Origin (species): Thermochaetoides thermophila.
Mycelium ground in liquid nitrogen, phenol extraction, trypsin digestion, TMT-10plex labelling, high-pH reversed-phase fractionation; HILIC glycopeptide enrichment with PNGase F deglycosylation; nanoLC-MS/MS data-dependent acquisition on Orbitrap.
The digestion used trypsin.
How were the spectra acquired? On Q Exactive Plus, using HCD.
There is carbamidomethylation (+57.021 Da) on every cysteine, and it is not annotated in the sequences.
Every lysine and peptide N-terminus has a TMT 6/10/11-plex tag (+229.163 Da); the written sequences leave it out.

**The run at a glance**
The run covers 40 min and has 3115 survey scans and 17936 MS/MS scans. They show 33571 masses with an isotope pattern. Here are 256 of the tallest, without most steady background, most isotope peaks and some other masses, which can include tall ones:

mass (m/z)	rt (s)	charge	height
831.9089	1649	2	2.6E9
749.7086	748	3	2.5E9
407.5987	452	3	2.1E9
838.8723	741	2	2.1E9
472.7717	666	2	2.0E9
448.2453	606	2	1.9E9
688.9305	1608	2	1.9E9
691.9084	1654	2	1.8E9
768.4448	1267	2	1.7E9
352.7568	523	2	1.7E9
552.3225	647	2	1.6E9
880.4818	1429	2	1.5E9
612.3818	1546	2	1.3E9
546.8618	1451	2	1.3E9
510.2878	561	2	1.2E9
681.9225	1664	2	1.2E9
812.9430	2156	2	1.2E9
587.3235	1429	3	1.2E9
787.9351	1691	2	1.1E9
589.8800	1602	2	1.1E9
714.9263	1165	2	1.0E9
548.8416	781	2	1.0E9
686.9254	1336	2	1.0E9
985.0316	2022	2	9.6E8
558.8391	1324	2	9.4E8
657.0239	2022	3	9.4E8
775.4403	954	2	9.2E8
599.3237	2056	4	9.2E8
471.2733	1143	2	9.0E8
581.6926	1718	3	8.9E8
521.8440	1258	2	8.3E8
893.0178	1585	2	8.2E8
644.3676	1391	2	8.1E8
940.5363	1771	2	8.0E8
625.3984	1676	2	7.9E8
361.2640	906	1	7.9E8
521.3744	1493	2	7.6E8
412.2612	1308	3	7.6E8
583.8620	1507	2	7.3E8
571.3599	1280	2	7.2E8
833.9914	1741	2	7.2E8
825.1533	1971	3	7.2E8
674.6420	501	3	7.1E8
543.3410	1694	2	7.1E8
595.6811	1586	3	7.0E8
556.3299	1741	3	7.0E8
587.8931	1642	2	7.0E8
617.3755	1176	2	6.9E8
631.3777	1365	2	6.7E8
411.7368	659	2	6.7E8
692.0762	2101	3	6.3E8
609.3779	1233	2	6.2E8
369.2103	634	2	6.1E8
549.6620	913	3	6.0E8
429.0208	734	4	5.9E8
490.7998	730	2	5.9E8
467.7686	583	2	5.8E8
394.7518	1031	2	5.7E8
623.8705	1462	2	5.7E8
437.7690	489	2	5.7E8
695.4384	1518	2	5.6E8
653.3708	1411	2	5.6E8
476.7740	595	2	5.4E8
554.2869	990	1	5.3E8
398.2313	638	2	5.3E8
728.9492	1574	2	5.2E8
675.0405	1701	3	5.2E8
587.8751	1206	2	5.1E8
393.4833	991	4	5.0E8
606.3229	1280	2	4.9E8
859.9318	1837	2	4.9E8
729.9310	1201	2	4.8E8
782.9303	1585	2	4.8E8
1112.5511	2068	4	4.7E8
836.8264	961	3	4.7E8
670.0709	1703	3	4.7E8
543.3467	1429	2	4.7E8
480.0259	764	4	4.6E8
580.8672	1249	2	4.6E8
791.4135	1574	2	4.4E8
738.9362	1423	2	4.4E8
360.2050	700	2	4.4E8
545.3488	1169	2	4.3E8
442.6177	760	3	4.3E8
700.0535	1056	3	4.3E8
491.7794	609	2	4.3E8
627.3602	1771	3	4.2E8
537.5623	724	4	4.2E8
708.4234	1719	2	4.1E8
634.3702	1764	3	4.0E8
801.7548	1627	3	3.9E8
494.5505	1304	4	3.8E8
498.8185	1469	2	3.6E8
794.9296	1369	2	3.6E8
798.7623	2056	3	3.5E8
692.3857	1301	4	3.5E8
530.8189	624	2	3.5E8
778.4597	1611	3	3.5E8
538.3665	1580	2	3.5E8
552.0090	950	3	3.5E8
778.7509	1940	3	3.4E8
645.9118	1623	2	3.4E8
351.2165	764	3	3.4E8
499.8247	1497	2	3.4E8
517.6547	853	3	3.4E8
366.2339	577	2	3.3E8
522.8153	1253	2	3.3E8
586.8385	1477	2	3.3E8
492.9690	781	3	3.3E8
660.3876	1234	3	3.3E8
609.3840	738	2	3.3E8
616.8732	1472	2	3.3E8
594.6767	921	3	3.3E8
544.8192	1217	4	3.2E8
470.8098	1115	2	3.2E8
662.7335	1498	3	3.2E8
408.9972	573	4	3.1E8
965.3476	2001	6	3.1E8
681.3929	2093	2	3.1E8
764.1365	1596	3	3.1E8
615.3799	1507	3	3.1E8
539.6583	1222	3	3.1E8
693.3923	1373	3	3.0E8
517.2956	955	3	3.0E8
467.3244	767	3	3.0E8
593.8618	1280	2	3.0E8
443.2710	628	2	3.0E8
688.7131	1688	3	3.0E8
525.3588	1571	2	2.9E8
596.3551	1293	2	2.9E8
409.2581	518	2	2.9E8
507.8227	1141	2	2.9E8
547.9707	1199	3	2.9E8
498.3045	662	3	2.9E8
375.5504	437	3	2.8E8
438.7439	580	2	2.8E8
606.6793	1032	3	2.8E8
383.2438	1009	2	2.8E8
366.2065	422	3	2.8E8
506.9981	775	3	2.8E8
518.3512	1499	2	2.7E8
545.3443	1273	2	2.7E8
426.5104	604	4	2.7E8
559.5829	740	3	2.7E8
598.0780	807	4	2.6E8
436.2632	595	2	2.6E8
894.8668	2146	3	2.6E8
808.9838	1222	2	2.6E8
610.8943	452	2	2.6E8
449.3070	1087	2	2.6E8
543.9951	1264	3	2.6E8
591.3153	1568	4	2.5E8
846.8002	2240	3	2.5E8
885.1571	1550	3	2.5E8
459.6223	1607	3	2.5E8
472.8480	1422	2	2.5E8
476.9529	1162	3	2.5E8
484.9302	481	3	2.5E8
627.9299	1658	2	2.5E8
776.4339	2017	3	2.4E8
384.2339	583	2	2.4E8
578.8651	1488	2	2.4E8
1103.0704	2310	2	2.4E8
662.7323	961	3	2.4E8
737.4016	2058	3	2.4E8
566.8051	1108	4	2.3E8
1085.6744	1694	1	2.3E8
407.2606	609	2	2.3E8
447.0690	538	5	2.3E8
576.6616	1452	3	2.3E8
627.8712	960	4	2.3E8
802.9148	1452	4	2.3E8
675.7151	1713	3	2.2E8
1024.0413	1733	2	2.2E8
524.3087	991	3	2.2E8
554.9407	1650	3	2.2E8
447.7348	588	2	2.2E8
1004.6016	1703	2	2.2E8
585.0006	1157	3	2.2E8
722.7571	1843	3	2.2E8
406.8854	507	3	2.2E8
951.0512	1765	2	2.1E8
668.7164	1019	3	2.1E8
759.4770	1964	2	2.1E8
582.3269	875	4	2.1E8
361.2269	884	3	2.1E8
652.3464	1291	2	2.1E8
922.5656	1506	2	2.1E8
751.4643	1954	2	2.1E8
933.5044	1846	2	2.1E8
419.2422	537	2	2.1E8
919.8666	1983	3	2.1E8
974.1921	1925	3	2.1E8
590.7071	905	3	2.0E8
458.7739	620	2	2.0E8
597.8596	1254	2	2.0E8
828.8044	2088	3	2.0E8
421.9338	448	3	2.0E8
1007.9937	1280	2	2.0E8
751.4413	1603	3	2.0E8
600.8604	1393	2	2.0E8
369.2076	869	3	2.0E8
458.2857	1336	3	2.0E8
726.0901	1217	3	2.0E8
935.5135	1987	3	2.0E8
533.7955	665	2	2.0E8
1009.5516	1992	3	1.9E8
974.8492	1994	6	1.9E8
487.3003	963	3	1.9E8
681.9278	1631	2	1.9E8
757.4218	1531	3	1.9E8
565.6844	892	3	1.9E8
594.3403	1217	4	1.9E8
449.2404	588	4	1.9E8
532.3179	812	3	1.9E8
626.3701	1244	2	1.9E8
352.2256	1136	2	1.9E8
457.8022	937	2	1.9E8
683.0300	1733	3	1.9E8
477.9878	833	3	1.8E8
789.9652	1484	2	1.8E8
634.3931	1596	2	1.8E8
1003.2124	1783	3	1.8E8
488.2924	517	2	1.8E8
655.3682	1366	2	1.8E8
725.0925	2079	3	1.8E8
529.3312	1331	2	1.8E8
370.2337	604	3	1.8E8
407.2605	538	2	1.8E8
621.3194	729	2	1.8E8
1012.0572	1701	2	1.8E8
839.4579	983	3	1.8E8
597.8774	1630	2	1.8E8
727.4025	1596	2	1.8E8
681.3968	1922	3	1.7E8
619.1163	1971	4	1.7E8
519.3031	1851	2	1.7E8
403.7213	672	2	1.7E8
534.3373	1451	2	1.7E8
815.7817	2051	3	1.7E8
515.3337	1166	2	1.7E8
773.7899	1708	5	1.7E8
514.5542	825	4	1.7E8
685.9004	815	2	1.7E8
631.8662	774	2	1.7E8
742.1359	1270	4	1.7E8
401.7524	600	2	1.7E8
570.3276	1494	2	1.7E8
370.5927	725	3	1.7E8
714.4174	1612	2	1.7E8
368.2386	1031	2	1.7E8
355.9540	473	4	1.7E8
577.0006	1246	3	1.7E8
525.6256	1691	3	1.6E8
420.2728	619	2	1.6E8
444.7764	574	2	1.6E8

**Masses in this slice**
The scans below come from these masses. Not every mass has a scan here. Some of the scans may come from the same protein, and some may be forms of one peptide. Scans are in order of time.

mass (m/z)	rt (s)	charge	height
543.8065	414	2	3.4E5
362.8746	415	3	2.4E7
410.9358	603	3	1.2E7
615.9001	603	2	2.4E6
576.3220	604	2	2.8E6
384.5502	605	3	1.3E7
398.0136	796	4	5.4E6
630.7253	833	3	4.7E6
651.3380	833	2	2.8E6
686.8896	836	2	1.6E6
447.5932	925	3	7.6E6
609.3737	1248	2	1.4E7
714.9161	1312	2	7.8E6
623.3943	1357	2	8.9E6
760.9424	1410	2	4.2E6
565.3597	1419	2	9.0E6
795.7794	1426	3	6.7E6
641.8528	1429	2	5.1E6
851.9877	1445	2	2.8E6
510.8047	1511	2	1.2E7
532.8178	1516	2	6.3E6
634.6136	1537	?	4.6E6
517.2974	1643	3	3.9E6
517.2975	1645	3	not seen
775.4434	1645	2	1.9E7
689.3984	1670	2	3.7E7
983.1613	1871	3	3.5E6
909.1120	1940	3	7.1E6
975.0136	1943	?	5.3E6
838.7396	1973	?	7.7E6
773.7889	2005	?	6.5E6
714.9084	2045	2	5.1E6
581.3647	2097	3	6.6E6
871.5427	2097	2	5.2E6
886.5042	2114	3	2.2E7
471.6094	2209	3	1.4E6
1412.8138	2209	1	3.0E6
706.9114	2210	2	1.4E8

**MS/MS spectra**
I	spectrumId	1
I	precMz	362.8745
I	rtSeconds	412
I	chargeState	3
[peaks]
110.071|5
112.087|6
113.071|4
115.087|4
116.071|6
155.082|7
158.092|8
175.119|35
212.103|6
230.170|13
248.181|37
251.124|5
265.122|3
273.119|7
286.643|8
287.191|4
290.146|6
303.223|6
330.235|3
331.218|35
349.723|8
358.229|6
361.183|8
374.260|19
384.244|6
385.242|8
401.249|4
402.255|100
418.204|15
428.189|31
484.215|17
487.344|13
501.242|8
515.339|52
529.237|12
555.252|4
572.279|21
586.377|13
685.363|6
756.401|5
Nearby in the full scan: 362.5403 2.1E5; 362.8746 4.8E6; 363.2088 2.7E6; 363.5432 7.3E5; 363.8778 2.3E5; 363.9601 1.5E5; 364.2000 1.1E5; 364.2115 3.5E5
Peak identities: 112.087 = immonium R-NH3; 158.092 = y1-NH3; 175.119 = y1; 230.170 = whole tag; 286.643 = y4²⁺; 303.223 = a1; 331.218 = b1; 374.260 = a2; 384.244 = b2-H2O; 402.255 = b2; 487.344 = a3; 515.339 = b3; 555.252 = y4-NH3; 572.279 = y4; 685.363 = y5; 756.401 = y6
Hits:
1. TAIDFLR + a sodium ion in place of a proton (+21.982 Da) (site open), highly likely, 90%
From: Putative vacuolar protein sorting-associated protein (CTHT_0023300, G0S4R9, Chaetomium thermophilum)

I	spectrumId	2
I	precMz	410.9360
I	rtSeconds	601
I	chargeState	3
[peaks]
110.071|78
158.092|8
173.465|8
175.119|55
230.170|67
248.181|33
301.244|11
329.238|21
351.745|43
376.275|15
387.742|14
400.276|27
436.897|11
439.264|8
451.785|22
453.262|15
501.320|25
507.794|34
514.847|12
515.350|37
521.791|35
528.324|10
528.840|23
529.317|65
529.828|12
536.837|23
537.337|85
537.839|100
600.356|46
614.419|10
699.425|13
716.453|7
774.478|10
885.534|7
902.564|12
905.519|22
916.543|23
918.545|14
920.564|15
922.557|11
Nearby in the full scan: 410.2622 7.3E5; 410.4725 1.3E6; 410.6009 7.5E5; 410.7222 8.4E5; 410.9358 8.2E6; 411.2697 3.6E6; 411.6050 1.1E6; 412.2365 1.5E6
Peak identities: 158.092 = y1-NH3; 175.119 = y1; 230.170 = whole tag; 301.244 = a1; 329.238 = b1; 351.745 = y4²⁺; 400.276 = b2; 451.785 = y6²⁺; 501.320 = a3; 515.350 = y2-NH3; 528.840 = b6²⁺; 529.317 = b3; 600.356 = b4; 614.419 = y3-NH3; 699.425 = b5; 885.534 = y6-NH3; 902.564 = y6
Hits:
1. VAEAVKR, almost certain, 99%
From: homoisocitrate dehydrogenase (CTHT_0055150, G0SBX6, Chaetomium thermophilum)

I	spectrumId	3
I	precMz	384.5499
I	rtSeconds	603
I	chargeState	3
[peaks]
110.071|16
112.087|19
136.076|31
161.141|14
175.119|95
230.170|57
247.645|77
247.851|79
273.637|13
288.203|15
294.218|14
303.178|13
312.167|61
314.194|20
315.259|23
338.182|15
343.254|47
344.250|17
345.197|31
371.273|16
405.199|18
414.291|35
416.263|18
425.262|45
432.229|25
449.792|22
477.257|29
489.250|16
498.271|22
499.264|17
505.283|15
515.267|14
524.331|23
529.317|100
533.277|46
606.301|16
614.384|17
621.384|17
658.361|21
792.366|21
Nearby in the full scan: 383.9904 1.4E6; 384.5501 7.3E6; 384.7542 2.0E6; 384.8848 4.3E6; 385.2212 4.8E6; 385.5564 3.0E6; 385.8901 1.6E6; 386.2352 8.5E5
Peak identities: 112.087 = immonium R-NH3; 136.076 = immonium Y; 175.119 = y1; 230.170 = whole tag; 247.645 = y3²⁺; 312.167 = y4²⁺; 314.194 = y2-NH3; 315.259 = a1; 343.254 = b1; 405.199 = y6²⁺; 414.291 = b2; 477.257 = y3-NH3; 529.317 = b3; 606.301 = y4-NH3; 658.361 = b4; 792.366 = y6-NH3
Hits:
1. IADEYRR, almost certain, 99%
From: Histone transcription regulator 3 homolog (CTHT_0035880, G0S723, Chaetomium thermophilum)

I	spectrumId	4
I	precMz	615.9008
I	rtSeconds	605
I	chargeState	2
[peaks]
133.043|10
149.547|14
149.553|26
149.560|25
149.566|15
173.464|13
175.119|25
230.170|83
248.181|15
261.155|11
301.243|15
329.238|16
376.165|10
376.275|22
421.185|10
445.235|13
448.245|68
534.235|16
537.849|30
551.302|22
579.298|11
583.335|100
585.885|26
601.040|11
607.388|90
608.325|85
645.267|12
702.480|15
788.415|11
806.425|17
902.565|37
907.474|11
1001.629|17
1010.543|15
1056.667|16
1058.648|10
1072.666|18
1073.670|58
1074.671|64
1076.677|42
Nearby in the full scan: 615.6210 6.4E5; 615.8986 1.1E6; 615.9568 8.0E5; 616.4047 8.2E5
The same neutral mass as scan 2, at another charge and at about the same time. Shared peaks include that scan's b1, y1 and y6.
Peak identities: 175.119 = y1; 230.170 = whole tag; 301.243 = a1; 329.238 = b1; 607.388 = precursor-NH3²⁺; 702.480 = y4; 902.565 = y6
Hits:
1. VAEAVKR, highly likely, 90%
From: homoisocitrate dehydrogenase (CTHT_0055150, G0SBX6, Chaetomium thermophilum)

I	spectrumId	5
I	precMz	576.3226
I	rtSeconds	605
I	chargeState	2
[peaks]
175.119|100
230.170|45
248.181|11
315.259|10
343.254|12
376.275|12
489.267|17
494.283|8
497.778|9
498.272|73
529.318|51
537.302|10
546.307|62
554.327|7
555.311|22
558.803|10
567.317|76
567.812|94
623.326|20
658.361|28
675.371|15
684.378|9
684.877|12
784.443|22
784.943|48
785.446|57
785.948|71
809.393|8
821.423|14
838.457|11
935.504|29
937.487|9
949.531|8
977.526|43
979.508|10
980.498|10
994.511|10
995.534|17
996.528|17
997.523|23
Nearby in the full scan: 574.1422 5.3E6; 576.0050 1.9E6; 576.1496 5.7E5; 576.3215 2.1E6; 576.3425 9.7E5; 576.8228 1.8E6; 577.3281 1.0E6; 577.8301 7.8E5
The same neutral mass as scan 3, in a different charge state and at about the same time. Recurring here: that scan's b1, b3, b4 and y1.
Peak identities: 175.119 = y1; 230.170 = whole tag; 315.259 = a1; 343.254 = b1; 489.267 = b6²⁺; 494.283 = y3; 529.318 = b3; 567.317 = precursor-H2O²⁺; 567.812 = precursor-NH3²⁺; 623.326 = y4; 658.361 = b4; 809.393 = y6; 821.423 = b5; 949.531 = a6; 977.526 = b6
Hits:
1. IADEYRR, almost certain, 98%
From: Histone transcription regulator 3 homolog (CTHT_0035880, G0S723, Chaetomium thermophilum)

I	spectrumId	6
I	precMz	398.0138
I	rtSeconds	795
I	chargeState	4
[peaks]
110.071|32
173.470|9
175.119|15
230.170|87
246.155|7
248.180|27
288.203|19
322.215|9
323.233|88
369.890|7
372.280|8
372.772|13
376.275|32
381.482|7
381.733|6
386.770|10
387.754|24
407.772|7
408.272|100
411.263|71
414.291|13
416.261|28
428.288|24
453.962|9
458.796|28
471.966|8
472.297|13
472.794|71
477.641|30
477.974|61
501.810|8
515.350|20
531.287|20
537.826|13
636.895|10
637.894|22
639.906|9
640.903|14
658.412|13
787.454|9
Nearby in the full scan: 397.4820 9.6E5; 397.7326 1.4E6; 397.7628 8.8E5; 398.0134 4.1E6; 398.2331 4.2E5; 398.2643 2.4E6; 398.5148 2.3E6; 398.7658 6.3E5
Peak identities: 230.170 = whole tag; 323.233 = y3²⁺; 376.275 = y1; 387.754 = y4²⁺; 408.272 = b3²⁺; 472.794 = b4²⁺; 501.810 = y6²⁺; 515.350 = y2-NH3
Hits:
1. KLDEIRK, more likely than not, 75%
From: Uncharacterized protein (CTHT_0005950, G0RYA0, Chaetomium thermophilum), if the peptide is right

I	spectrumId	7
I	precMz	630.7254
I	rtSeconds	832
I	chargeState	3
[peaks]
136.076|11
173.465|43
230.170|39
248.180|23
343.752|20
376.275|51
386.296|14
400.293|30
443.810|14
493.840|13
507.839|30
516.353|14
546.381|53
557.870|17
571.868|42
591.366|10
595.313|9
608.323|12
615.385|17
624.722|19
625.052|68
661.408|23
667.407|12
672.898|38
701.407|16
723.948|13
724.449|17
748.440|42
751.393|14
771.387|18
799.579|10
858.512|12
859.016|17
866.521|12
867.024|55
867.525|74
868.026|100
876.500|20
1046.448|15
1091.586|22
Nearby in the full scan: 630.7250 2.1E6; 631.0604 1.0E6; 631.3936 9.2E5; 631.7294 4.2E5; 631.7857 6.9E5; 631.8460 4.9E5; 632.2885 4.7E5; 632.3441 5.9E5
Peak identities: 230.170 = whole tag; 343.752 = b2²⁺; 376.275 = y1; 400.293 = b3²⁺; 443.810 = b4²⁺; 507.839 = b5²⁺; 546.381 = y3; 571.868 = b6²⁺; 615.385 = b7²⁺; 624.722 = precursor-H2O³⁺; 625.052 = precursor-NH3³⁺; 661.408 = y4; 672.898 = b8²⁺; 701.407 = b9²⁺; 748.440 = y5; 799.579 = b3; 876.500 = y6; 1091.586 = y8
Hits:
1. KVISQQSDGIK, almost certain, 99%
From: Putative vacuolar protein sorting-associated protein (CTHT_0023300, G0S4R9, Chaetomium thermophilum)

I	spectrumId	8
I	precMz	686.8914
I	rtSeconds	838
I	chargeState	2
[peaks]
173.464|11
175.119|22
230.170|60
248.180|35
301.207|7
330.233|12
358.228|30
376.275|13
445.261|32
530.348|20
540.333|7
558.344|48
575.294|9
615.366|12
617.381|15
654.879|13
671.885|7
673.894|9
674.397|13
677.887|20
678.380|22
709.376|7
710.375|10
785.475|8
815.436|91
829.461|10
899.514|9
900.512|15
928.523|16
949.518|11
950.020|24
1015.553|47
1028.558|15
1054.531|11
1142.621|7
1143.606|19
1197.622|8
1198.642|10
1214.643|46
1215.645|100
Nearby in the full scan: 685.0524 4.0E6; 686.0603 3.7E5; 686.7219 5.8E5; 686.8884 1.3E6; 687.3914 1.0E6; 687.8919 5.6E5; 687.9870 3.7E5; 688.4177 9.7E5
Peak identities: 175.119 = y1; 230.170 = whole tag; 330.233 = a1; 358.228 = b1; 445.261 = b2; 530.348 = a3; 540.333 = b3-H2O; 558.344 = b3; 677.887 = precursor-H2O²⁺; 678.380 = precursor-NH3²⁺; 815.436 = y8; 829.461 = b6; 928.523 = y9; 1015.553 = y10; 1028.558 = b8
Hits:
1. QSIPSSAQLGR, almost certain, 99%
From: Gluconokinase (CTHT_0009600, G0S0D2, Chaetomium thermophilum)

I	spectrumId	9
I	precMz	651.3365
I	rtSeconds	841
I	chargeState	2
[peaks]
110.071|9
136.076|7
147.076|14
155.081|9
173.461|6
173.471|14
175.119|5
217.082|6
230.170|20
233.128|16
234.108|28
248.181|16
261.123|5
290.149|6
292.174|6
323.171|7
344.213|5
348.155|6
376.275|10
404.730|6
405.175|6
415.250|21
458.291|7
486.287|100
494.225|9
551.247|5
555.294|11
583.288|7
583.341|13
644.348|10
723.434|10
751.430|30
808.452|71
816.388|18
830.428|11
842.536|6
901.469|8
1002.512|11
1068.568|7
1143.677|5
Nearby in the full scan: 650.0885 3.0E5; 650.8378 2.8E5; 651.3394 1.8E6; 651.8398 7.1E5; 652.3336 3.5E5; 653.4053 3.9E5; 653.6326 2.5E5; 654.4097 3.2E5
Peak identities: 136.076 = immonium Y; 147.076 = y1; 155.081 = GP internal; 217.082 = y2-NH3; 230.170 = whole tag; 233.128 = PY-CO internal; 234.108 = y2; 261.123 = PY internal; 323.171 = PPAG internal; 344.213 = b1; 348.155 = PYS internal; 405.175 = GPYS internal; 415.250 = b2; 458.291 = a3; 486.287 = b3; 494.225 = y4; 551.247 = y5; 583.288 = PPAGPY internal; 583.341 = b4; 723.434 = a6; 751.430 = b6; 808.452 = b7; 816.388 = y8; 1068.568 = b9
Hits:
1. NAAPPAGPYSQ, almost certain, 99%
From: Uncharacterized protein (CTHT_0059590, G0SET0, Chaetomium thermophilum)

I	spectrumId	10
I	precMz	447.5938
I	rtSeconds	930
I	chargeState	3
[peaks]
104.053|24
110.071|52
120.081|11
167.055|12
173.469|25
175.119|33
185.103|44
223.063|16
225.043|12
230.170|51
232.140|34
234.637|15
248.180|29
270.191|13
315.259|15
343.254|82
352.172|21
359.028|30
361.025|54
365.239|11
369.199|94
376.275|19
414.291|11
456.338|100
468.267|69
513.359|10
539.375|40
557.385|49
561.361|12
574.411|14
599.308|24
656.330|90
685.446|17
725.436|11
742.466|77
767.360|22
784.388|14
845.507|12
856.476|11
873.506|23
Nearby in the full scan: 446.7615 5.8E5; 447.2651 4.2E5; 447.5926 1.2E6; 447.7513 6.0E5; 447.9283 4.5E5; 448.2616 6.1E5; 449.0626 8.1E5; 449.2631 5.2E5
Peak identities: 104.053 = immonium M; 110.071 = immonium H; 175.119 = y1; 185.103 = y3²⁺; 230.170 = whole tag; 232.140 = y2; 234.637 = y4²⁺; 315.259 = a1; 343.254 = b1; 352.172 = y3-NH3; 369.199 = y3; 456.338 = b2; 468.267 = y4; 539.375 = b3-H2O; 557.385 = b3; 599.308 = y5; 656.330 = y6; 685.446 = b4; 725.436 = b5-NH3; 742.466 = b5; 767.360 = y7-NH3; 784.388 = y7; 845.507 = a6; 856.476 = b6-NH3; 873.506 = b6
Hits:
1. LITQGMVHGR, almost certain, 99%
From: leucine--tRNA ligase (CTHT_0067600, G0SGU5, Chaetomium thermophilum)

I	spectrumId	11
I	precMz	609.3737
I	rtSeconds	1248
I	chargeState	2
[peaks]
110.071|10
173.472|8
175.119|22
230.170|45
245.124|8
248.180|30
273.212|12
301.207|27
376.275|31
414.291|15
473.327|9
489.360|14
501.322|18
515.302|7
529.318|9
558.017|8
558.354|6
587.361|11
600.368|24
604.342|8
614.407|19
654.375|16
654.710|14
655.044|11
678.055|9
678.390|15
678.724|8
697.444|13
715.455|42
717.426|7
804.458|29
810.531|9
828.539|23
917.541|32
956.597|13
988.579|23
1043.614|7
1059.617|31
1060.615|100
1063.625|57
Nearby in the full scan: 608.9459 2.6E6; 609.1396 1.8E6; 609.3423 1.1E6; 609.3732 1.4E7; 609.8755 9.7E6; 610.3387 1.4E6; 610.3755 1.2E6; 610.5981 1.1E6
Peak identities: 175.119 = y1; 230.170 = whole tag; 245.124 = y2-NH3; 273.212 = a1; 301.207 = b1; 414.291 = b2; 473.327 = a3; 501.322 = b3; 600.368 = precursor-H2O²⁺; 604.342 = y5; 614.407 = b4; 697.444 = b5-H2O; 715.455 = b5; 717.426 = y6; 804.458 = y7; 810.531 = b6-H2O; 828.539 = b6; 917.541 = y8; 956.597 = b7
Hits:
1. ALSITLQSR, almost certain, 99%
From: Uncharacterized protein (CTHT_0005950, G0RYA0, Chaetomium thermophilum)

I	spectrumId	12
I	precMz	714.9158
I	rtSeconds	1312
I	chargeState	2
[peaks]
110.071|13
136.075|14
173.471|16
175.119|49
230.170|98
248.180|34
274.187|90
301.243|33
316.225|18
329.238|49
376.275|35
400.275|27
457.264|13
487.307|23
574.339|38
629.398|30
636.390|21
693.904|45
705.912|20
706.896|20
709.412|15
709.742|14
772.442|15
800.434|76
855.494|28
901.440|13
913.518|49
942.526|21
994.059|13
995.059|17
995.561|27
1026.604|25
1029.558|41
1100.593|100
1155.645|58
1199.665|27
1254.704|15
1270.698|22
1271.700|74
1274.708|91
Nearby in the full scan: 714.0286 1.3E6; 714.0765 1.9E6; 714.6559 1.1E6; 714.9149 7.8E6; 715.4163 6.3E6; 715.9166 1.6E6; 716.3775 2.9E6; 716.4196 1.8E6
Peak identities: 175.119 = y1; 230.170 = whole tag; 274.187 = y2; 301.243 = a1; 329.238 = b1; 400.275 = b2; 487.307 = b3; 574.339 = b4; 629.398 = y5; 705.912 = precursor-H2O²⁺; 772.442 = a6; 800.434 = b6; 855.494 = y7; 913.518 = b7; 942.526 = y8; 1026.604 = b8; 1029.558 = y9; 1100.593 = y10; 1155.645 = b9; 1254.704 = b10
Hits:
1. VASSPELLEVR, almost certain, 99%
From: MIOS-like alpha-solenoid domain-containing protein (CTHT_0025440, G0S5Z2, Chaetomium thermophilum)

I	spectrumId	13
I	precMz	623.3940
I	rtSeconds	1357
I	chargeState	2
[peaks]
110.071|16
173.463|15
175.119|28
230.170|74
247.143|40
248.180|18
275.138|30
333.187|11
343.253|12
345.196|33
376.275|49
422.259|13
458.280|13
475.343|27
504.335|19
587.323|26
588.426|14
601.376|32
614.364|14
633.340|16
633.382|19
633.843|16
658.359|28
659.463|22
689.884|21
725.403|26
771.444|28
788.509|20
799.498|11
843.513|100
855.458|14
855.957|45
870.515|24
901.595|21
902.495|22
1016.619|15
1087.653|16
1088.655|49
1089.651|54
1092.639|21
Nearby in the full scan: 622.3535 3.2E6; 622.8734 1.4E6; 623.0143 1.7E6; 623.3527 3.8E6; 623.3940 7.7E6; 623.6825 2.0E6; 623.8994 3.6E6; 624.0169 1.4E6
Peak identities: 230.170 = whole tag; 345.196 = b1; 376.275 = y1; 458.280 = b2; 475.343 = y2; 587.323 = b3; 588.426 = y3; 658.359 = b4; 659.463 = y4; 771.444 = b5; 788.509 = y5; 870.515 = b6; 901.595 = y6
Hits:
1. DIEAIVK, almost certain, 99%
From: Uncharacterized protein (CTHT_0003030, G0RZI0, Chaetomium thermophilum)

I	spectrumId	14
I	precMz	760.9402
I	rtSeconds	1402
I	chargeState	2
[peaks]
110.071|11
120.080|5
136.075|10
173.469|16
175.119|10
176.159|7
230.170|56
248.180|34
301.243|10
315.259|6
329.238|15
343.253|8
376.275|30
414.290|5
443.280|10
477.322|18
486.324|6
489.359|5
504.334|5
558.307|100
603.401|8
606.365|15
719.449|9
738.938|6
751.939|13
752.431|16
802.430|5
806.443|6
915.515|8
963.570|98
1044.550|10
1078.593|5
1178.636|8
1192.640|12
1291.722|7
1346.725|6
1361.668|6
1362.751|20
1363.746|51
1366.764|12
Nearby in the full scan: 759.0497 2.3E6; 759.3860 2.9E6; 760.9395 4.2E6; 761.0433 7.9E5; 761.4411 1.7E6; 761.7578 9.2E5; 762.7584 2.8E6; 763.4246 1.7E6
Peak identities: 175.119 = y1; 230.170 = whole tag; 315.259 = a1; 343.253 = b1; 414.290 = b2; 751.939 = precursor-H2O²⁺; 752.431 = precursor-NH3²⁺; 1178.636 = y12
Hits:
1. LATTLTSSASALR, less likely, 25%
From: RNA polymerase II transcription factor B subunit 2 (CTHT_0044720, G0S965, Chaetomium thermophilum), if the peptide is right

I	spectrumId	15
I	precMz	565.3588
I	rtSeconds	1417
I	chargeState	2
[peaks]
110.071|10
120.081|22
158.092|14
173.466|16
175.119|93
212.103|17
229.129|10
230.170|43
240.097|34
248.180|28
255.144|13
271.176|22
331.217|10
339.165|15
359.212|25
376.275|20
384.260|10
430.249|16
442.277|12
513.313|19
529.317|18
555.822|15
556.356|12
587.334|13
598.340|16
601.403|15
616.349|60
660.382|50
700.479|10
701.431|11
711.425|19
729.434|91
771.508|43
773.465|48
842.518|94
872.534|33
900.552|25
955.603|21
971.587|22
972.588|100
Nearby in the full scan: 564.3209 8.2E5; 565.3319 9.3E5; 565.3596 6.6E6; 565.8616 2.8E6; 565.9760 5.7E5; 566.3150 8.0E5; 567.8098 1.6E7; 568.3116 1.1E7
Peak identities: 158.092 = y1-NH3; 175.119 = y1; 230.170 = whole tag; 271.176 = y2-NH3; 331.217 = a1; 359.212 = b1; 384.260 = y3-NH3; 430.249 = b2; 529.317 = b3; 556.356 = precursor-H2O²⁺; 598.340 = b4-H2O; 601.403 = y5; 616.349 = b4; 711.425 = b5-H2O; 729.434 = b5; 771.508 = y7; 842.518 = b6; 955.603 = b7
Hits:
1. EAVSILIR, almost certain, 99%
From: leucine--tRNA ligase (CTHT_0067600, G0SGU5, Chaetomium thermophilum)

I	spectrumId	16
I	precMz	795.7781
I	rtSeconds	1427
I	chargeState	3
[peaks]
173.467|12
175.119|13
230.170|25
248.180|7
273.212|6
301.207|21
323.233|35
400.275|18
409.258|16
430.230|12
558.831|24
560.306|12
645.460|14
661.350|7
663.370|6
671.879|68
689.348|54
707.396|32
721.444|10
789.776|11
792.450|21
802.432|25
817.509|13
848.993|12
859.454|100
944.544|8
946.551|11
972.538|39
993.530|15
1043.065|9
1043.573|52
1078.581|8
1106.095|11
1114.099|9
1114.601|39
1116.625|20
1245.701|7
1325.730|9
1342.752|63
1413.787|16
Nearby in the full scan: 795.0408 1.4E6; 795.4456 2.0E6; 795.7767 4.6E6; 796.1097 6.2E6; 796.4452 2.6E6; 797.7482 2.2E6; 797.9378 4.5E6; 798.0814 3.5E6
Peak identities: 175.119 = y1; 230.170 = whole tag; 273.212 = a1; 301.207 = b1; 323.233 = y3²⁺; 400.275 = b2; 409.258 = y5²⁺; 558.831 = y8²⁺; 560.306 = b3; 645.460 = y3; 661.350 = a4; 663.370 = y10-NH3²⁺; 671.879 = y10²⁺; 689.348 = b4; 707.396 = y11²⁺; 789.776 = precursor-H2O³⁺; 792.450 = y13²⁺; 802.432 = b5; 817.509 = y5; 848.993 = y14²⁺; 859.454 = b6; 944.544 = a7; 946.551 = y6; 972.538 = b7; 993.530 = y16²⁺; 1043.065 = y17²⁺; 1043.573 = b8; 1245.701 = y9; 1325.730 = y10-NH3; 1342.752 = y10; 1413.787 = y11
Hits:
1. AVCEIGIAPEGLEGDKLR, almost certain, 99%
From: leucine--tRNA ligase (CTHT_0067600, G0SGU5, Chaetomium thermophilum)

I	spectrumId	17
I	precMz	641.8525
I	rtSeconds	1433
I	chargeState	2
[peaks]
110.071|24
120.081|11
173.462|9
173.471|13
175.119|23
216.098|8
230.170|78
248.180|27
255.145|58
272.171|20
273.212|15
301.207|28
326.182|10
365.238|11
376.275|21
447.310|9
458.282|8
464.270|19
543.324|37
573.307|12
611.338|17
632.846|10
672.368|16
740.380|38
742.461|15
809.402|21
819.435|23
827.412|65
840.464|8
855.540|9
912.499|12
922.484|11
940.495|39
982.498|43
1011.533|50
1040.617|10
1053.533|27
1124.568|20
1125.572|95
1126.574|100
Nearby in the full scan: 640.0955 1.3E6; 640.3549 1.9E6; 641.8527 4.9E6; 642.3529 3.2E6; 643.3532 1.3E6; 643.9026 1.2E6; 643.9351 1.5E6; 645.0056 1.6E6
Peak identities: 120.081 = immonium F; 175.119 = y1; 230.170 = whole tag; 255.145 = y2-NH3; 272.171 = y2; 273.212 = a1; 301.207 = b1; 326.182 = y3-NH3; 464.270 = b2; 543.324 = y5; 611.338 = b3; 632.846 = precursor-H2O²⁺; 672.368 = y6; 740.380 = b4; 809.402 = b5-H2O; 819.435 = y7; 827.412 = b5; 912.499 = a6; 922.484 = b6-H2O; 940.495 = b6; 982.498 = y8; 1011.533 = b7
Hits:
1. AYFESLAPR, almost certain, 99%
From: leucine--tRNA ligase (CTHT_0067600, G0SGU5, Chaetomium thermophilum)

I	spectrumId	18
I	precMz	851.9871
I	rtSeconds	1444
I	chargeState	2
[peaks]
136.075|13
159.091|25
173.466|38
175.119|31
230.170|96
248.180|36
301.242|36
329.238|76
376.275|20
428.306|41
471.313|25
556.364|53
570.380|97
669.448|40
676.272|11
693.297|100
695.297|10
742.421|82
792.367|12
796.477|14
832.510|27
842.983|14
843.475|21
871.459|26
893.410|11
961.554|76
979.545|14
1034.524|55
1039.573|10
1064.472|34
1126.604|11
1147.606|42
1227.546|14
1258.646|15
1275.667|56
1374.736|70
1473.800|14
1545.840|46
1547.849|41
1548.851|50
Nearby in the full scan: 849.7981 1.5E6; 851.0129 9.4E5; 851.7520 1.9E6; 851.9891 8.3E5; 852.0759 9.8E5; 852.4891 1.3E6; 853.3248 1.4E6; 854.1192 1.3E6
Peak identities: 136.075 = immonium Y; 175.119 = y1; 230.170 = whole tag; 301.242 = a1; 329.238 = b1; 428.306 = b2; 556.364 = b3; 669.448 = b4; 742.421 = y7; 832.510 = b5; 842.983 = precursor-H2O²⁺; 843.475 = precursor-NH3²⁺; 871.459 = y8; 961.554 = b6; 1034.524 = y9; 1147.606 = y10; 1258.646 = y11-NH3; 1275.667 = y11; 1374.736 = y12
Hits:
1. VVQLYEPTGLAQR, almost certain, 99%
From: MIOS-like alpha-solenoid domain-containing protein (CTHT_0025440, G0S5Z2, Chaetomium thermophilum)

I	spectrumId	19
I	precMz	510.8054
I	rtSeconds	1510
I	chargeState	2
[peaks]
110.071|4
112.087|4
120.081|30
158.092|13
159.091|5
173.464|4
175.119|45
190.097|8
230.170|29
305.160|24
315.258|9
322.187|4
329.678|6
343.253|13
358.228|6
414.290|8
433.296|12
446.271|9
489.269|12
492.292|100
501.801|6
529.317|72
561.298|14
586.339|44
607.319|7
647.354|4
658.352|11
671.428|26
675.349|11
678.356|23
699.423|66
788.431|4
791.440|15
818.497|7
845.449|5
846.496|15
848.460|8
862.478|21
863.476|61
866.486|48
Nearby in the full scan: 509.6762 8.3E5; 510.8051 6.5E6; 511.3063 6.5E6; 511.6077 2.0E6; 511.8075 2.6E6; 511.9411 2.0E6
Peak identities: 112.087 = immonium R-NH3; 120.081 = immonium F; 158.092 = y1-NH3; 175.119 = y1; 230.170 = whole tag; 305.160 = y2-NH3; 315.258 = a1; 322.187 = y2; 343.253 = b1; 414.290 = b2; 492.292 = y4; 501.801 = precursor-H2O²⁺; 529.317 = b3; 586.339 = b4; 607.319 = y5; 671.428 = a5; 678.356 = y6; 699.423 = b5; 818.497 = a6; 846.496 = b6
Hits:
1. LADGLFR, almost certain, 99%
From: Isocitrate dehydrogenase [NAD] subunit 1, mitochondrial (CTHT_0055800, G0SC38, Chaetomium thermophilum)

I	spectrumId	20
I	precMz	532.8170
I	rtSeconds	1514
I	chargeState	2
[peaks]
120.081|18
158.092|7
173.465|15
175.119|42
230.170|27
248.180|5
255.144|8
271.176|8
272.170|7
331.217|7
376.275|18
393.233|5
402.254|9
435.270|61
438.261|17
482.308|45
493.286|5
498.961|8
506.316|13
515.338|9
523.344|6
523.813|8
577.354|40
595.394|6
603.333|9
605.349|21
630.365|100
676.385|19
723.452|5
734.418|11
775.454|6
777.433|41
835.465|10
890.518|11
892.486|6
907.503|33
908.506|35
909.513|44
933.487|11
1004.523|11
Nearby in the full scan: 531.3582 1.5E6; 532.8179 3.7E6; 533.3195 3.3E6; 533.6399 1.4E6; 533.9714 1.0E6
Compared with scan 1, the neutral mass is about 21.98 Da lighter. The peaks in common include scan 1's b1, b2, b3 and y1. Shifted by that mass: scan 1's y6 to 734.418.
Peak identities: 120.081 = immonium F; 158.092 = y1-NH3; 175.119 = y1; 230.170 = whole tag; 271.176 = y2-NH3; 331.217 = b1; 402.254 = b2; 435.270 = y3; 515.338 = b3; 523.813 = precursor-H2O²⁺; 630.365 = b4; 734.418 = y6; 777.433 = b5; 890.518 = b6
Hits:
1. TAIDFLR, almost certain, 99%
From: Putative vacuolar protein sorting-associated protein (CTHT_0023300, G0S4R9, Chaetomium thermophilum)

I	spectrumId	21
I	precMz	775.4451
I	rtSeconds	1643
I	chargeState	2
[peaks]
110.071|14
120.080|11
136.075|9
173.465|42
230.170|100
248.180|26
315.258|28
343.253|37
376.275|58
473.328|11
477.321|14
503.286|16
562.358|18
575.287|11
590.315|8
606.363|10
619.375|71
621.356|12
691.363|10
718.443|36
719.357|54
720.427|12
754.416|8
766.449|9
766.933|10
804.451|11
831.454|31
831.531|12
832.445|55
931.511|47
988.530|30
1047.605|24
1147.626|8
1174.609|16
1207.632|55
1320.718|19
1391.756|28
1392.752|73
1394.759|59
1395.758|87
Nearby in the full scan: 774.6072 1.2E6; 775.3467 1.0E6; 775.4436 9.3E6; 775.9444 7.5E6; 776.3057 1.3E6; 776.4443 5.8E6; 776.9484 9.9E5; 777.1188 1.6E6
Peak identities: 230.170 = whole tag; 315.258 = a1; 343.253 = b1; 376.275 = y1; 503.286 = b2; 562.358 = y2; 590.315 = b3; 619.375 = y3; 691.363 = a4; 718.443 = y4; 719.357 = b4; 766.933 = precursor-NH3²⁺; 804.451 = a5; 831.531 = y5; 832.445 = b5; 931.511 = b6; 988.530 = b7; 1047.605 = y7; 1174.609 = b8; 1207.632 = y8
Hits:
1. ICSEIVGWK, almost certain, 99%
From: Protein yippee-like (CTHT_0027340, G0S6Y7, Chaetomium thermophilum)

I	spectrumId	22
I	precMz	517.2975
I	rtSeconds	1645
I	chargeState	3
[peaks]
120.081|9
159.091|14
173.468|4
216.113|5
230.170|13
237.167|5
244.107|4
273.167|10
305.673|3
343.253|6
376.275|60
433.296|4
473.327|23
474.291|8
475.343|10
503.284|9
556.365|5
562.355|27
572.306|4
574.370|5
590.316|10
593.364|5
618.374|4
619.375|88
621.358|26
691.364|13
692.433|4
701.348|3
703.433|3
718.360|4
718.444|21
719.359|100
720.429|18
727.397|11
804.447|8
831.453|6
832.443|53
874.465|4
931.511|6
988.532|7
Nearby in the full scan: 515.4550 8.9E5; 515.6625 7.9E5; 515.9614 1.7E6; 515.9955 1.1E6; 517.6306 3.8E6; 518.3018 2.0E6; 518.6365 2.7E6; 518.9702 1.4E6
Same neutral mass as scan 21, in a different charge state and at about the same time. Shared peaks include that scan's b4, b5, b6, b7, y1, y2, y3 and y4.
Peak identities: 159.091 = immonium W; 216.113 = GW-CO internal; 230.170 = whole tag; 244.107 = GW internal; 273.167 = y2-NH3²⁺; 343.253 = b1; 376.275 = y1; 503.284 = b2; 562.355 = y2; 572.306 = b3-H2O; 590.316 = b3; 619.375 = y3; 691.364 = a4; 701.348 = b4-H2O; 718.444 = y4; 719.359 = b4; 804.447 = a5; 832.443 = b5; 931.511 = b6; 988.532 = b7
Hits:
1. ICSEIVGWK, almost certain, 99%
From: Protein yippee-like (CTHT_0027340, G0S6Y7, Chaetomium thermophilum)

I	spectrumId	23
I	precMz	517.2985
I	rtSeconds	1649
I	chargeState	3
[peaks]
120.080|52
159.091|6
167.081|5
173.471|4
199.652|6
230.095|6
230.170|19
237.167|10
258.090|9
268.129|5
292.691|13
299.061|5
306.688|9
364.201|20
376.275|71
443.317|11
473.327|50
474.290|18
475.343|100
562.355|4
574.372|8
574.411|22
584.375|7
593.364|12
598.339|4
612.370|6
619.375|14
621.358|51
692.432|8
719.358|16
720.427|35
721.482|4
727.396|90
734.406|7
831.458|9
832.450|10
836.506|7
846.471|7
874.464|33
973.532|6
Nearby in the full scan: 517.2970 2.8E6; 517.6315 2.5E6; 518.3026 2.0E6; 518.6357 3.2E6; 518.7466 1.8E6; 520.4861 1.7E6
The same neutral mass as scan 21, in a different charge state and at about the same time. The peaks in common include that scan's b4, y1, y2 and y3.
Peak identities: 159.091 = immonium W; 230.170 = whole tag; 376.275 = y1; 562.355 = y2; 619.375 = y3; 719.358 = b4
Hits:
1. ICSEIVGWK, almost certain, 99%
From: Protein yippee-like (CTHT_0027340, G0S6Y7, Chaetomium thermophilum)

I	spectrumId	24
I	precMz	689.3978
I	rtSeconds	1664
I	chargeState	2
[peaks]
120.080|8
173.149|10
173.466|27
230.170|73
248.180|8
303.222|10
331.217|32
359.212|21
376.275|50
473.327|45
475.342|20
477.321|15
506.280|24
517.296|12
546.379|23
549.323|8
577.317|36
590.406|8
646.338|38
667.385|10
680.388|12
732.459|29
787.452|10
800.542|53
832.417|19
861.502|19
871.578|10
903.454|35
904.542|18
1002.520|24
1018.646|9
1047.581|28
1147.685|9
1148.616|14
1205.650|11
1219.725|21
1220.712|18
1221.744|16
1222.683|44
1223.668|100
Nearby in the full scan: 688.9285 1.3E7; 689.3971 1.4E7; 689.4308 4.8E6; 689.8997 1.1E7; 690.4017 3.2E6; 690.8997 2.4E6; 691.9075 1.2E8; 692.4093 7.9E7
Peak identities: 230.170 = whole tag; 303.222 = a1; 331.217 = b1; 376.275 = y1; 475.342 = y2; 517.296 = b2; 546.379 = y3; 646.338 = b3; 680.388 = precursor-H2O²⁺; 732.459 = y4; 832.417 = b4; 861.502 = y5; 903.454 = b5; 1002.520 = b6; 1047.581 = y6
Hits:
1. TWEWAVK, almost certain, 99%
From: L-serine ammonia-lyase (CTHT_0061490, G0SFB8, Chaetomium thermophilum)
Probably mixed in: EFAPLLTK, 2+, precursor 688.93. Ions: 477.321 = y2; 506.280 = b2; 577.317 = b3; 590.406 = y3; 787.452 = b5; 800.542 = y5; 871.578 = y6; 1018.646 = y7

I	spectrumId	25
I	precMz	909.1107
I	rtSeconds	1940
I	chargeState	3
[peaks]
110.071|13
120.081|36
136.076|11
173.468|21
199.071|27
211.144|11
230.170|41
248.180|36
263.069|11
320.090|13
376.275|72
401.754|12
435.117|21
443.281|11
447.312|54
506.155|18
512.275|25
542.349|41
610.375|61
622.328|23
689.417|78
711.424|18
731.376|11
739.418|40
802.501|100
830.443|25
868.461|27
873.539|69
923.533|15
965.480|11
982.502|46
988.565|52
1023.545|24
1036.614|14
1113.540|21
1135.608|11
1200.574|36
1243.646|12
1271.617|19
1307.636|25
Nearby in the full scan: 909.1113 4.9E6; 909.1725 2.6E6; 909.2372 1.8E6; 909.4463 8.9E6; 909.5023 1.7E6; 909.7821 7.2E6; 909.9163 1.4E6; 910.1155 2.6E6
Peak identities: 120.081 = immonium F; 136.076 = immonium Y; 230.170 = whole tag; 263.069 = DM[Oxidation] internal; 320.090 = DM[Oxidation]G internal; 376.275 = y1; 435.117 = DM[Oxidation]GD internal; 443.281 = b2; 447.312 = y2; 542.349 = b3; 610.375 = y3; 689.417 = b4; 739.418 = y4; 802.501 = b5; 868.461 = y5; 873.539 = b6; 965.480 = y6-NH3; 982.502 = y6; 988.565 = b7; 1113.540 = y7; 1135.608 = b8; 1200.574 = y8; 1243.646 = b10-CH4SO; 1271.617 = y9
Hits:
1. VNVFLADM[Oxidation]GDFASMNEEYAK, almost certain, 99%
From: Uncharacterized protein (CTHT_0059590, G0SET0, Chaetomium thermophilum)

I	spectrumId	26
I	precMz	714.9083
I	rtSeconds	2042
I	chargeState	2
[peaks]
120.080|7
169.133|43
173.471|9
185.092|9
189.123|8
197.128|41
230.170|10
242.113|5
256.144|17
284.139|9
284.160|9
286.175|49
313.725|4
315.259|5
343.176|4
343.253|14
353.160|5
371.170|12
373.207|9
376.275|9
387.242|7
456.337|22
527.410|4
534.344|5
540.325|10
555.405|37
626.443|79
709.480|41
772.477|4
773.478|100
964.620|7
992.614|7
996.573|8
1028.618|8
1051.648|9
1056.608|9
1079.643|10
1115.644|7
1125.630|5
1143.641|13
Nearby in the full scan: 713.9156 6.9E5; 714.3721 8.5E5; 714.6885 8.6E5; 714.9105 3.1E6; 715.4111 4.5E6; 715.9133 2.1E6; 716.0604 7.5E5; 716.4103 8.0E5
Peak identities: 169.133 = PV-CO internal; 185.092 = SP internal; 189.123 = y2; 197.128 = PV internal; 230.170 = whole tag; 256.144 = PW-CO internal; 284.139 = PW internal; 284.160 = SPV internal; 286.175 = y3; 315.259 = a1; 343.253 = b1; 353.160 = PWS-H2O internal; 371.170 = PWS internal; 373.207 = y4; 456.337 = b2; 527.410 = a3; 555.405 = b3; 626.443 = b4; 709.480 = b5-CH4SO; 773.478 = b5; 992.614 = b7-CH4SO; 1028.618 = a7; 1056.608 = b7; 1079.643 = b8-CH4SO; 1115.644 = a8; 1125.630 = b8-H2O; 1143.641 = b8
Hits:
1. ILVAM[Oxidation]PWSPVA, almost certain, 99%
From: NIPSNAP domain-containing protein (CTHT_0010700, G0S0N9, Chaetomium thermophilum)

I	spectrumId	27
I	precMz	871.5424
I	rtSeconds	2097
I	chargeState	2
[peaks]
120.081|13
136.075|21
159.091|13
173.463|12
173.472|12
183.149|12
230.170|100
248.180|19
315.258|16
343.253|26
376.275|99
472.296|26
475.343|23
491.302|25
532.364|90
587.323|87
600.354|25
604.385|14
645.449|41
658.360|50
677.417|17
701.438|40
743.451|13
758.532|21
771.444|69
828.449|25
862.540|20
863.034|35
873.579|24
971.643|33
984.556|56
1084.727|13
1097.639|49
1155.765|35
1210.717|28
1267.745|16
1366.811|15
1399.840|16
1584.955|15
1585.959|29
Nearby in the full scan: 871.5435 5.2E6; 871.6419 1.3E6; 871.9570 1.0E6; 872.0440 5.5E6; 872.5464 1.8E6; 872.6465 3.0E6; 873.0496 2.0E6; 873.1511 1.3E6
Peak identities: 230.170 = whole tag; 315.258 = a1; 343.253 = b1; 376.275 = y1; 472.296 = b2; 475.343 = y2; 532.364 = y3; 587.323 = b3; 645.449 = y4; 658.360 = b4; 743.451 = a5; 758.532 = y5; 771.444 = b5; 862.540 = precursor-H2O²⁺; 863.034 = precursor-NH3²⁺; 971.643 = y7; 984.556 = b7; 1084.727 = y8; 1097.639 = b8; 1155.765 = y9; 1210.717 = b9; 1267.745 = b10; 1366.811 = b11; 1399.840 = y11
Hits:
1. LEDALVNLIGVK, almost certain, 99%
From: Deacetylase-like protein (CTHT_0019820, G0S364, Chaetomium thermophilum)

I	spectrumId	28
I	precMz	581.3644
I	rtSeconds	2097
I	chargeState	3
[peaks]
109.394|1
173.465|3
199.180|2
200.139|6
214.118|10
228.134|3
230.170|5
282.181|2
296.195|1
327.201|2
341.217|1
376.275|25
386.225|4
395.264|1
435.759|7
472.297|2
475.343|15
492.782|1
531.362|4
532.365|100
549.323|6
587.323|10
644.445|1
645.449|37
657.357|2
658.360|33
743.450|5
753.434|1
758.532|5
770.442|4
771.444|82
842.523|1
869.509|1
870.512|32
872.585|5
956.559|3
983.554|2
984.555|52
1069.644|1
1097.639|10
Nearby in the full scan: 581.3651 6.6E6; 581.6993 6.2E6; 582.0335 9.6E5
The same neutral mass as scan 27, at another charge and at about the same time. Shared peaks include scan 27's b5, b7, b8, y1, y2, y3, y4 and y5.
Peak identities: 200.139 = NL-CO internal; 214.118 = VN internal; 228.134 = NL internal; 230.170 = whole tag; 327.201 = LVN internal; 341.217 = NLI internal; 376.275 = y1; 472.297 = b2; 475.343 = y2; 532.365 = y3; 587.323 = b3; 645.449 = y4; 658.360 = b4; 743.450 = a5; 753.434 = b5-H2O; 758.532 = y5; 771.444 = b5; 842.523 = a6; 870.512 = b6; 956.559 = a7; 984.555 = b7; 1069.644 = a8; 1097.639 = b8
Hits:
1. LEDALVNLIGVK, almost certain, 99%
From: Deacetylase-like protein (CTHT_0019820, G0S364, Chaetomium thermophilum)

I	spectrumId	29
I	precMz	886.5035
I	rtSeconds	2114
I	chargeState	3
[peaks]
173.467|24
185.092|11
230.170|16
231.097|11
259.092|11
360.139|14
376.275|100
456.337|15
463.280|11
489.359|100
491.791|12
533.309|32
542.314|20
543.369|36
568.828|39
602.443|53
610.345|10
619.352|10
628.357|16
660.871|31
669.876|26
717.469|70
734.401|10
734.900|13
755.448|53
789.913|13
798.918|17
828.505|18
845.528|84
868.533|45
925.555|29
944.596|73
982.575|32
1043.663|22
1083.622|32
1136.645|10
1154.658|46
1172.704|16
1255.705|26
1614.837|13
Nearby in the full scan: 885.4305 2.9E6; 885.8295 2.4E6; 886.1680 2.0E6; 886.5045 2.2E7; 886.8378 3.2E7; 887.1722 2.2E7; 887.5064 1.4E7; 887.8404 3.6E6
Peak identities: 185.092 = SP internal; 230.170 = whole tag; 231.097 = TE internal; 259.092 = EE internal; 360.139 = TEE internal; 376.275 = y1; 456.337 = b2; 489.359 = y2; 543.369 = b3; 602.443 = y3; 717.469 = y4; 755.448 = b5; 828.505 = y5-NH3; 845.528 = y5; 868.533 = b6; 925.555 = b7; 944.596 = y6; 982.575 = b8; 1043.663 = y7; 1083.622 = b9; 1136.645 = b10-H2O; 1154.658 = b10; 1172.704 = y8; 1255.705 = b11; 1614.837 = b14
Hits:
1. LLSPDLGGTATTEEVVQDILK, almost certain, 99%
From: homoisocitrate dehydrogenase (CTHT_0055150, G0SBX6, Chaetomium thermophilum)

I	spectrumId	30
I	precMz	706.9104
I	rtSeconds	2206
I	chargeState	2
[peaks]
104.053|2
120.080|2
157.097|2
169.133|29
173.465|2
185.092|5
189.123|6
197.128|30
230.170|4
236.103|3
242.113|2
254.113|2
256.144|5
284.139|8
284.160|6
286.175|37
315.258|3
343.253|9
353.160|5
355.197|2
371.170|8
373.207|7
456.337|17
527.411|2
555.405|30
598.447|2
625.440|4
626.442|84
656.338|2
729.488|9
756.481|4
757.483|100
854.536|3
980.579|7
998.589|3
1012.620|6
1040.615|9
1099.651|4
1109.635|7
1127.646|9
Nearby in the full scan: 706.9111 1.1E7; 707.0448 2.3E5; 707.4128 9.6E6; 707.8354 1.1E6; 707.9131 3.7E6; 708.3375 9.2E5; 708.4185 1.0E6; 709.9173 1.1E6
Against scan 26, this peptide measures about 16.00 Da lighter. The peaks in common include that scan's b1, b2, b3, b4, y2, y3 and y4. Shifted by that mass: that scan's b5 to 757.483, b7 to 1040.615, b8 to 1127.646.
Peak identities: 104.053 = immonium M; 157.097 = SP-CO internal; 169.133 = PV-CO internal; 185.092 = SP internal; 189.123 = y2; 197.128 = PV internal; 230.170 = whole tag; 256.144 = PW-CO internal; 284.139 = PW internal; 284.160 = SPV internal; 286.175 = y3; 315.258 = a1; 343.253 = b1; 353.160 = PWS-H2O internal; 355.197 = y4-H2O; 371.170 = PWS internal; 373.207 = y4; 456.337 = b2; 527.411 = a3; 555.405 = b3; 598.447 = a4; 626.442 = b4; 656.338 = y6; 729.488 = a5; 757.483 = b5; 854.536 = b6; 1012.620 = a7; 1040.615 = b7; 1099.651 = a8; 1109.635 = b8-H2O; 1127.646 = b8
Hits:
1. ILVAMPWSPVA, almost certain, 99%
From: NIPSNAP domain-containing protein (CTHT_0010700, G0S0N9, Chaetomium thermophilum)

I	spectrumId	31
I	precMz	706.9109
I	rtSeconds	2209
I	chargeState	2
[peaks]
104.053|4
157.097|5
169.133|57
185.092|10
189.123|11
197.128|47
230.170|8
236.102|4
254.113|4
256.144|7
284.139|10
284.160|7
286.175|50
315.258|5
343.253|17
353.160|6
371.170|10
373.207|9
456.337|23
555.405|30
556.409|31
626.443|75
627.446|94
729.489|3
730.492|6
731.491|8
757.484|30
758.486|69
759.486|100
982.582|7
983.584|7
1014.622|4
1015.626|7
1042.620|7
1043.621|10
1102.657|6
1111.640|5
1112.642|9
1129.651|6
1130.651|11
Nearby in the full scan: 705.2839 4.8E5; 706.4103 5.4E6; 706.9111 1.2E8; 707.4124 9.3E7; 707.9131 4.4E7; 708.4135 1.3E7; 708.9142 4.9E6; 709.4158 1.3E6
Same precursor as scan 30 and at about the same time. Shared peaks include scan 30's b1, b2, b3, b4, b5, y2, y3 and y4.
Peak identities: 104.053 = immonium M; 189.123 = y2; 230.170 = whole tag; 284.160 = SPV internal; 286.175 = y3; 315.258 = a1; 343.253 = b1; 353.160 = PWS-H2O internal; 371.170 = PWS internal; 373.207 = y4; 456.337 = b2; 555.405 = b3; 626.443 = b4; 729.489 = a5; 757.484 = b5
Hits:
1. ILVAMPWSPVA, almost certain, 99%
From: NIPSNAP domain-containing protein (CTHT_0010700, G0S0N9, Chaetomium thermophilum)

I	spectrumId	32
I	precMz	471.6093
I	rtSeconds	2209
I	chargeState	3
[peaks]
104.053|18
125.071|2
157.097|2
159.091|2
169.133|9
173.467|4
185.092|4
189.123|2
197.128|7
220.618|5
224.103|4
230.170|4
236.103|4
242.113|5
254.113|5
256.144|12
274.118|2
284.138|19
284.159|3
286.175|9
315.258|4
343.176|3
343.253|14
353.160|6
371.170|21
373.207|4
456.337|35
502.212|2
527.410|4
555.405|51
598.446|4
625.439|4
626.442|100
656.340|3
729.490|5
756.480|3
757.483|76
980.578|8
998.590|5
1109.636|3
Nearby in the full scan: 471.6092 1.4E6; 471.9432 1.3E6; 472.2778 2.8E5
The same neutral mass as scan 30, at another charge and at about the same time. Shared peaks include scan 30's b2, b3, b4, b5, y2, y3, y4 and y6.
Peak identities: 104.053 = immonium M; 157.097 = SP-CO internal; 159.091 = immonium W; 169.133 = PV-CO internal; 185.092 = SP internal; 189.123 = y2; 197.128 = PV internal; 230.170 = whole tag; 256.144 = PW-CO internal; 274.118 = WS internal; 284.138 = PW internal; 284.159 = SPV internal; 286.175 = y3; 315.258 = a1; 343.253 = b1; 353.160 = PWS-H2O internal; 371.170 = PWS internal; 373.207 = y4; 456.337 = b2; 502.212 = MPWS internal; 527.410 = a3; 555.405 = b3; 598.446 = a4; 626.442 = b4; 656.340 = y6; 729.490 = a5; 757.483 = b5; 1109.636 = b8-H2O
Hits:
1. ILVAMPWSPVA, almost certain, 99%
From: NIPSNAP domain-containing protein (CTHT_0010700, G0S0N9, Chaetomium thermophilum)

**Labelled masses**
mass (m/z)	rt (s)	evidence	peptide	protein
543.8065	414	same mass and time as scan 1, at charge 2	TAIDFLR with a sodium ion in place of a proton (+21.982 Da) (unlocalised)	Putative vacuolar protein sorting-associated protein (G0S4R9)
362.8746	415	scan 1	TAIDFLR with a sodium ion in place of a proton (+21.982 Da); the site is not settled	Putative vacuolar protein sorting-associated protein (G0S4R9)
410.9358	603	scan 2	VAEAVKR	homoisocitrate dehydrogenase (G0SBX6)
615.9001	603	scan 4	VAEAVKR	homoisocitrate dehydrogenase (G0SBX6)
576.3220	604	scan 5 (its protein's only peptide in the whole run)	IADEYRR	Histone transcription regulator 3 homolog (G0S723) (rests on one peptide)
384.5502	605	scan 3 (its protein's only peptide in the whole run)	IADEYRR	Histone transcription regulator 3 homolog (G0S723) (rests on one peptide)
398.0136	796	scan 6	KLDEIRK (uncertain)	Uncharacterized protein (G0RYA0), if the peptide is right
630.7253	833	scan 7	KVISQQSDGIK	Putative vacuolar protein sorting-associated protein (G0S4R9)
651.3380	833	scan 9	NAAPPAGPYSQ	Uncharacterized protein (G0SET0)
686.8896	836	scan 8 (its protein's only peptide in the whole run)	QSIPSSAQLGR	Gluconokinase (G0S0D2) (rests on one peptide)
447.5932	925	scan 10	LITQGMVHGR	leucine--tRNA ligase (G0SGU5)
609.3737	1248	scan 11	ALSITLQSR	Uncharacterized protein (G0RYA0)
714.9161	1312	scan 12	VASSPELLEVR	MIOS-like alpha-solenoid domain-containing protein (G0S5Z2)
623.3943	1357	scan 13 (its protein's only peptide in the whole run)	DIEAIVK	Uncharacterized protein (G0RZI0) (rests on one peptide)
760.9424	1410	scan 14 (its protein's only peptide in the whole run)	LATTLTSSASALR (only a guess)	RNA polymerase II transcription factor B subunit 2 (G0S965), if the peptide is right (rests on one peptide)
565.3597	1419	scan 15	EAVSILIR	leucine--tRNA ligase (G0SGU5)
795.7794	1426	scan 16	AVCEIGIAPEGLEGDKLR	leucine--tRNA ligase (G0SGU5)
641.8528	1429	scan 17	AYFESLAPR	leucine--tRNA ligase (G0SGU5)
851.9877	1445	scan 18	VVQLYEPTGLAQR	MIOS-like alpha-solenoid domain-containing protein (G0S5Z2)
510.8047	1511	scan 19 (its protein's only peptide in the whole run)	LADGLFR	Isocitrate dehydrogenase [NAD] subunit 1, mitochondrial (G0SC38) (rests on one peptide)
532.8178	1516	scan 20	TAIDFLR	Putative vacuolar protein sorting-associated protein (G0S4R9)
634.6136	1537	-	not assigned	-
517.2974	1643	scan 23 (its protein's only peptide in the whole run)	ICSEIVGWK	Protein yippee-like (G0S6Y7) (rests on one peptide)
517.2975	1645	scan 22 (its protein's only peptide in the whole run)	ICSEIVGWK	Protein yippee-like (G0S6Y7) (rests on one peptide)
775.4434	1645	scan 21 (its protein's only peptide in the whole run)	ICSEIVGWK	Protein yippee-like (G0S6Y7) (rests on one peptide)
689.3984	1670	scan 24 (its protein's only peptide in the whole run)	TWEWAVK	L-serine ammonia-lyase (G0SFB8) (rests on one peptide)
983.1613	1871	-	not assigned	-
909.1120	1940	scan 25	VNVFLADM[Oxidation]GDFASMNEEYAK	Uncharacterized protein (G0SET0)
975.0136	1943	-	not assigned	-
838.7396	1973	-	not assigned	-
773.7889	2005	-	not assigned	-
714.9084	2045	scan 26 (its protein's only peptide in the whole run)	ILVAM[Oxidation]PWSPVA	NIPSNAP domain-containing protein (G0S0N9) (rests on one peptide)
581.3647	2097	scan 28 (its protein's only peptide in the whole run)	LEDALVNLIGVK	Deacetylase-like protein (G0S364) (rests on one peptide)
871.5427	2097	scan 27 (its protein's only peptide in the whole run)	LEDALVNLIGVK	Deacetylase-like protein (G0S364) (rests on one peptide)
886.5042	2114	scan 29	LLSPDLGGTATTEEVVQDILK	homoisocitrate dehydrogenase (G0SBX6)
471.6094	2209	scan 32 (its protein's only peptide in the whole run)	ILVAMPWSPVA	NIPSNAP domain-containing protein (G0S0N9) (rests on one peptide)
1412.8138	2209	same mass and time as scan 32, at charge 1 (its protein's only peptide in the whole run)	ILVAMPWSPVA	NIPSNAP domain-containing protein (G0S0N9) (rests on one peptide)
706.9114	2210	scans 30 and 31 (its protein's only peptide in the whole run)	ILVAMPWSPVA	NIPSNAP domain-containing protein (G0S0N9) (rests on one peptide)

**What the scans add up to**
- Scans 1, 7 and 20: 2 peptides of Putative vacuolar protein sorting-associated protein (CTHT_0023300, G0S4R9, Chaetomium thermophilum). These scans cover residues 779-796 of its 968 residues.
- Scans 2, 4 and 29: 2 peptides of homoisocitrate dehydrogenase (CTHT_0055150, G0SBX6, Chaetomium thermophilum). These scans cover residues 146-152 and 337-357 of its 359 residues.
- Scans 9 and 25: 2 peptides of Uncharacterized protein (CTHT_0059590, G0SET0, Chaetomium thermophilum). These scans cover residues 10-20 and 75-94 of its 264 residues.
- Scans 10, 15, 16 and 17: 4 peptides of leucine--tRNA ligase (CTHT_0067600, G0SGU5, Chaetomium thermophilum). These scans cover residues 629-638, 754-762, 829-836 and 896-913 of its 941 residues.
- Scans 12 and 18: 2 peptides of MIOS-like alpha-solenoid domain-containing protein (CTHT_0025440, G0S5Z2, Chaetomium thermophilum). These scans cover residues 29-41 and 325-335 of its 1022 residues.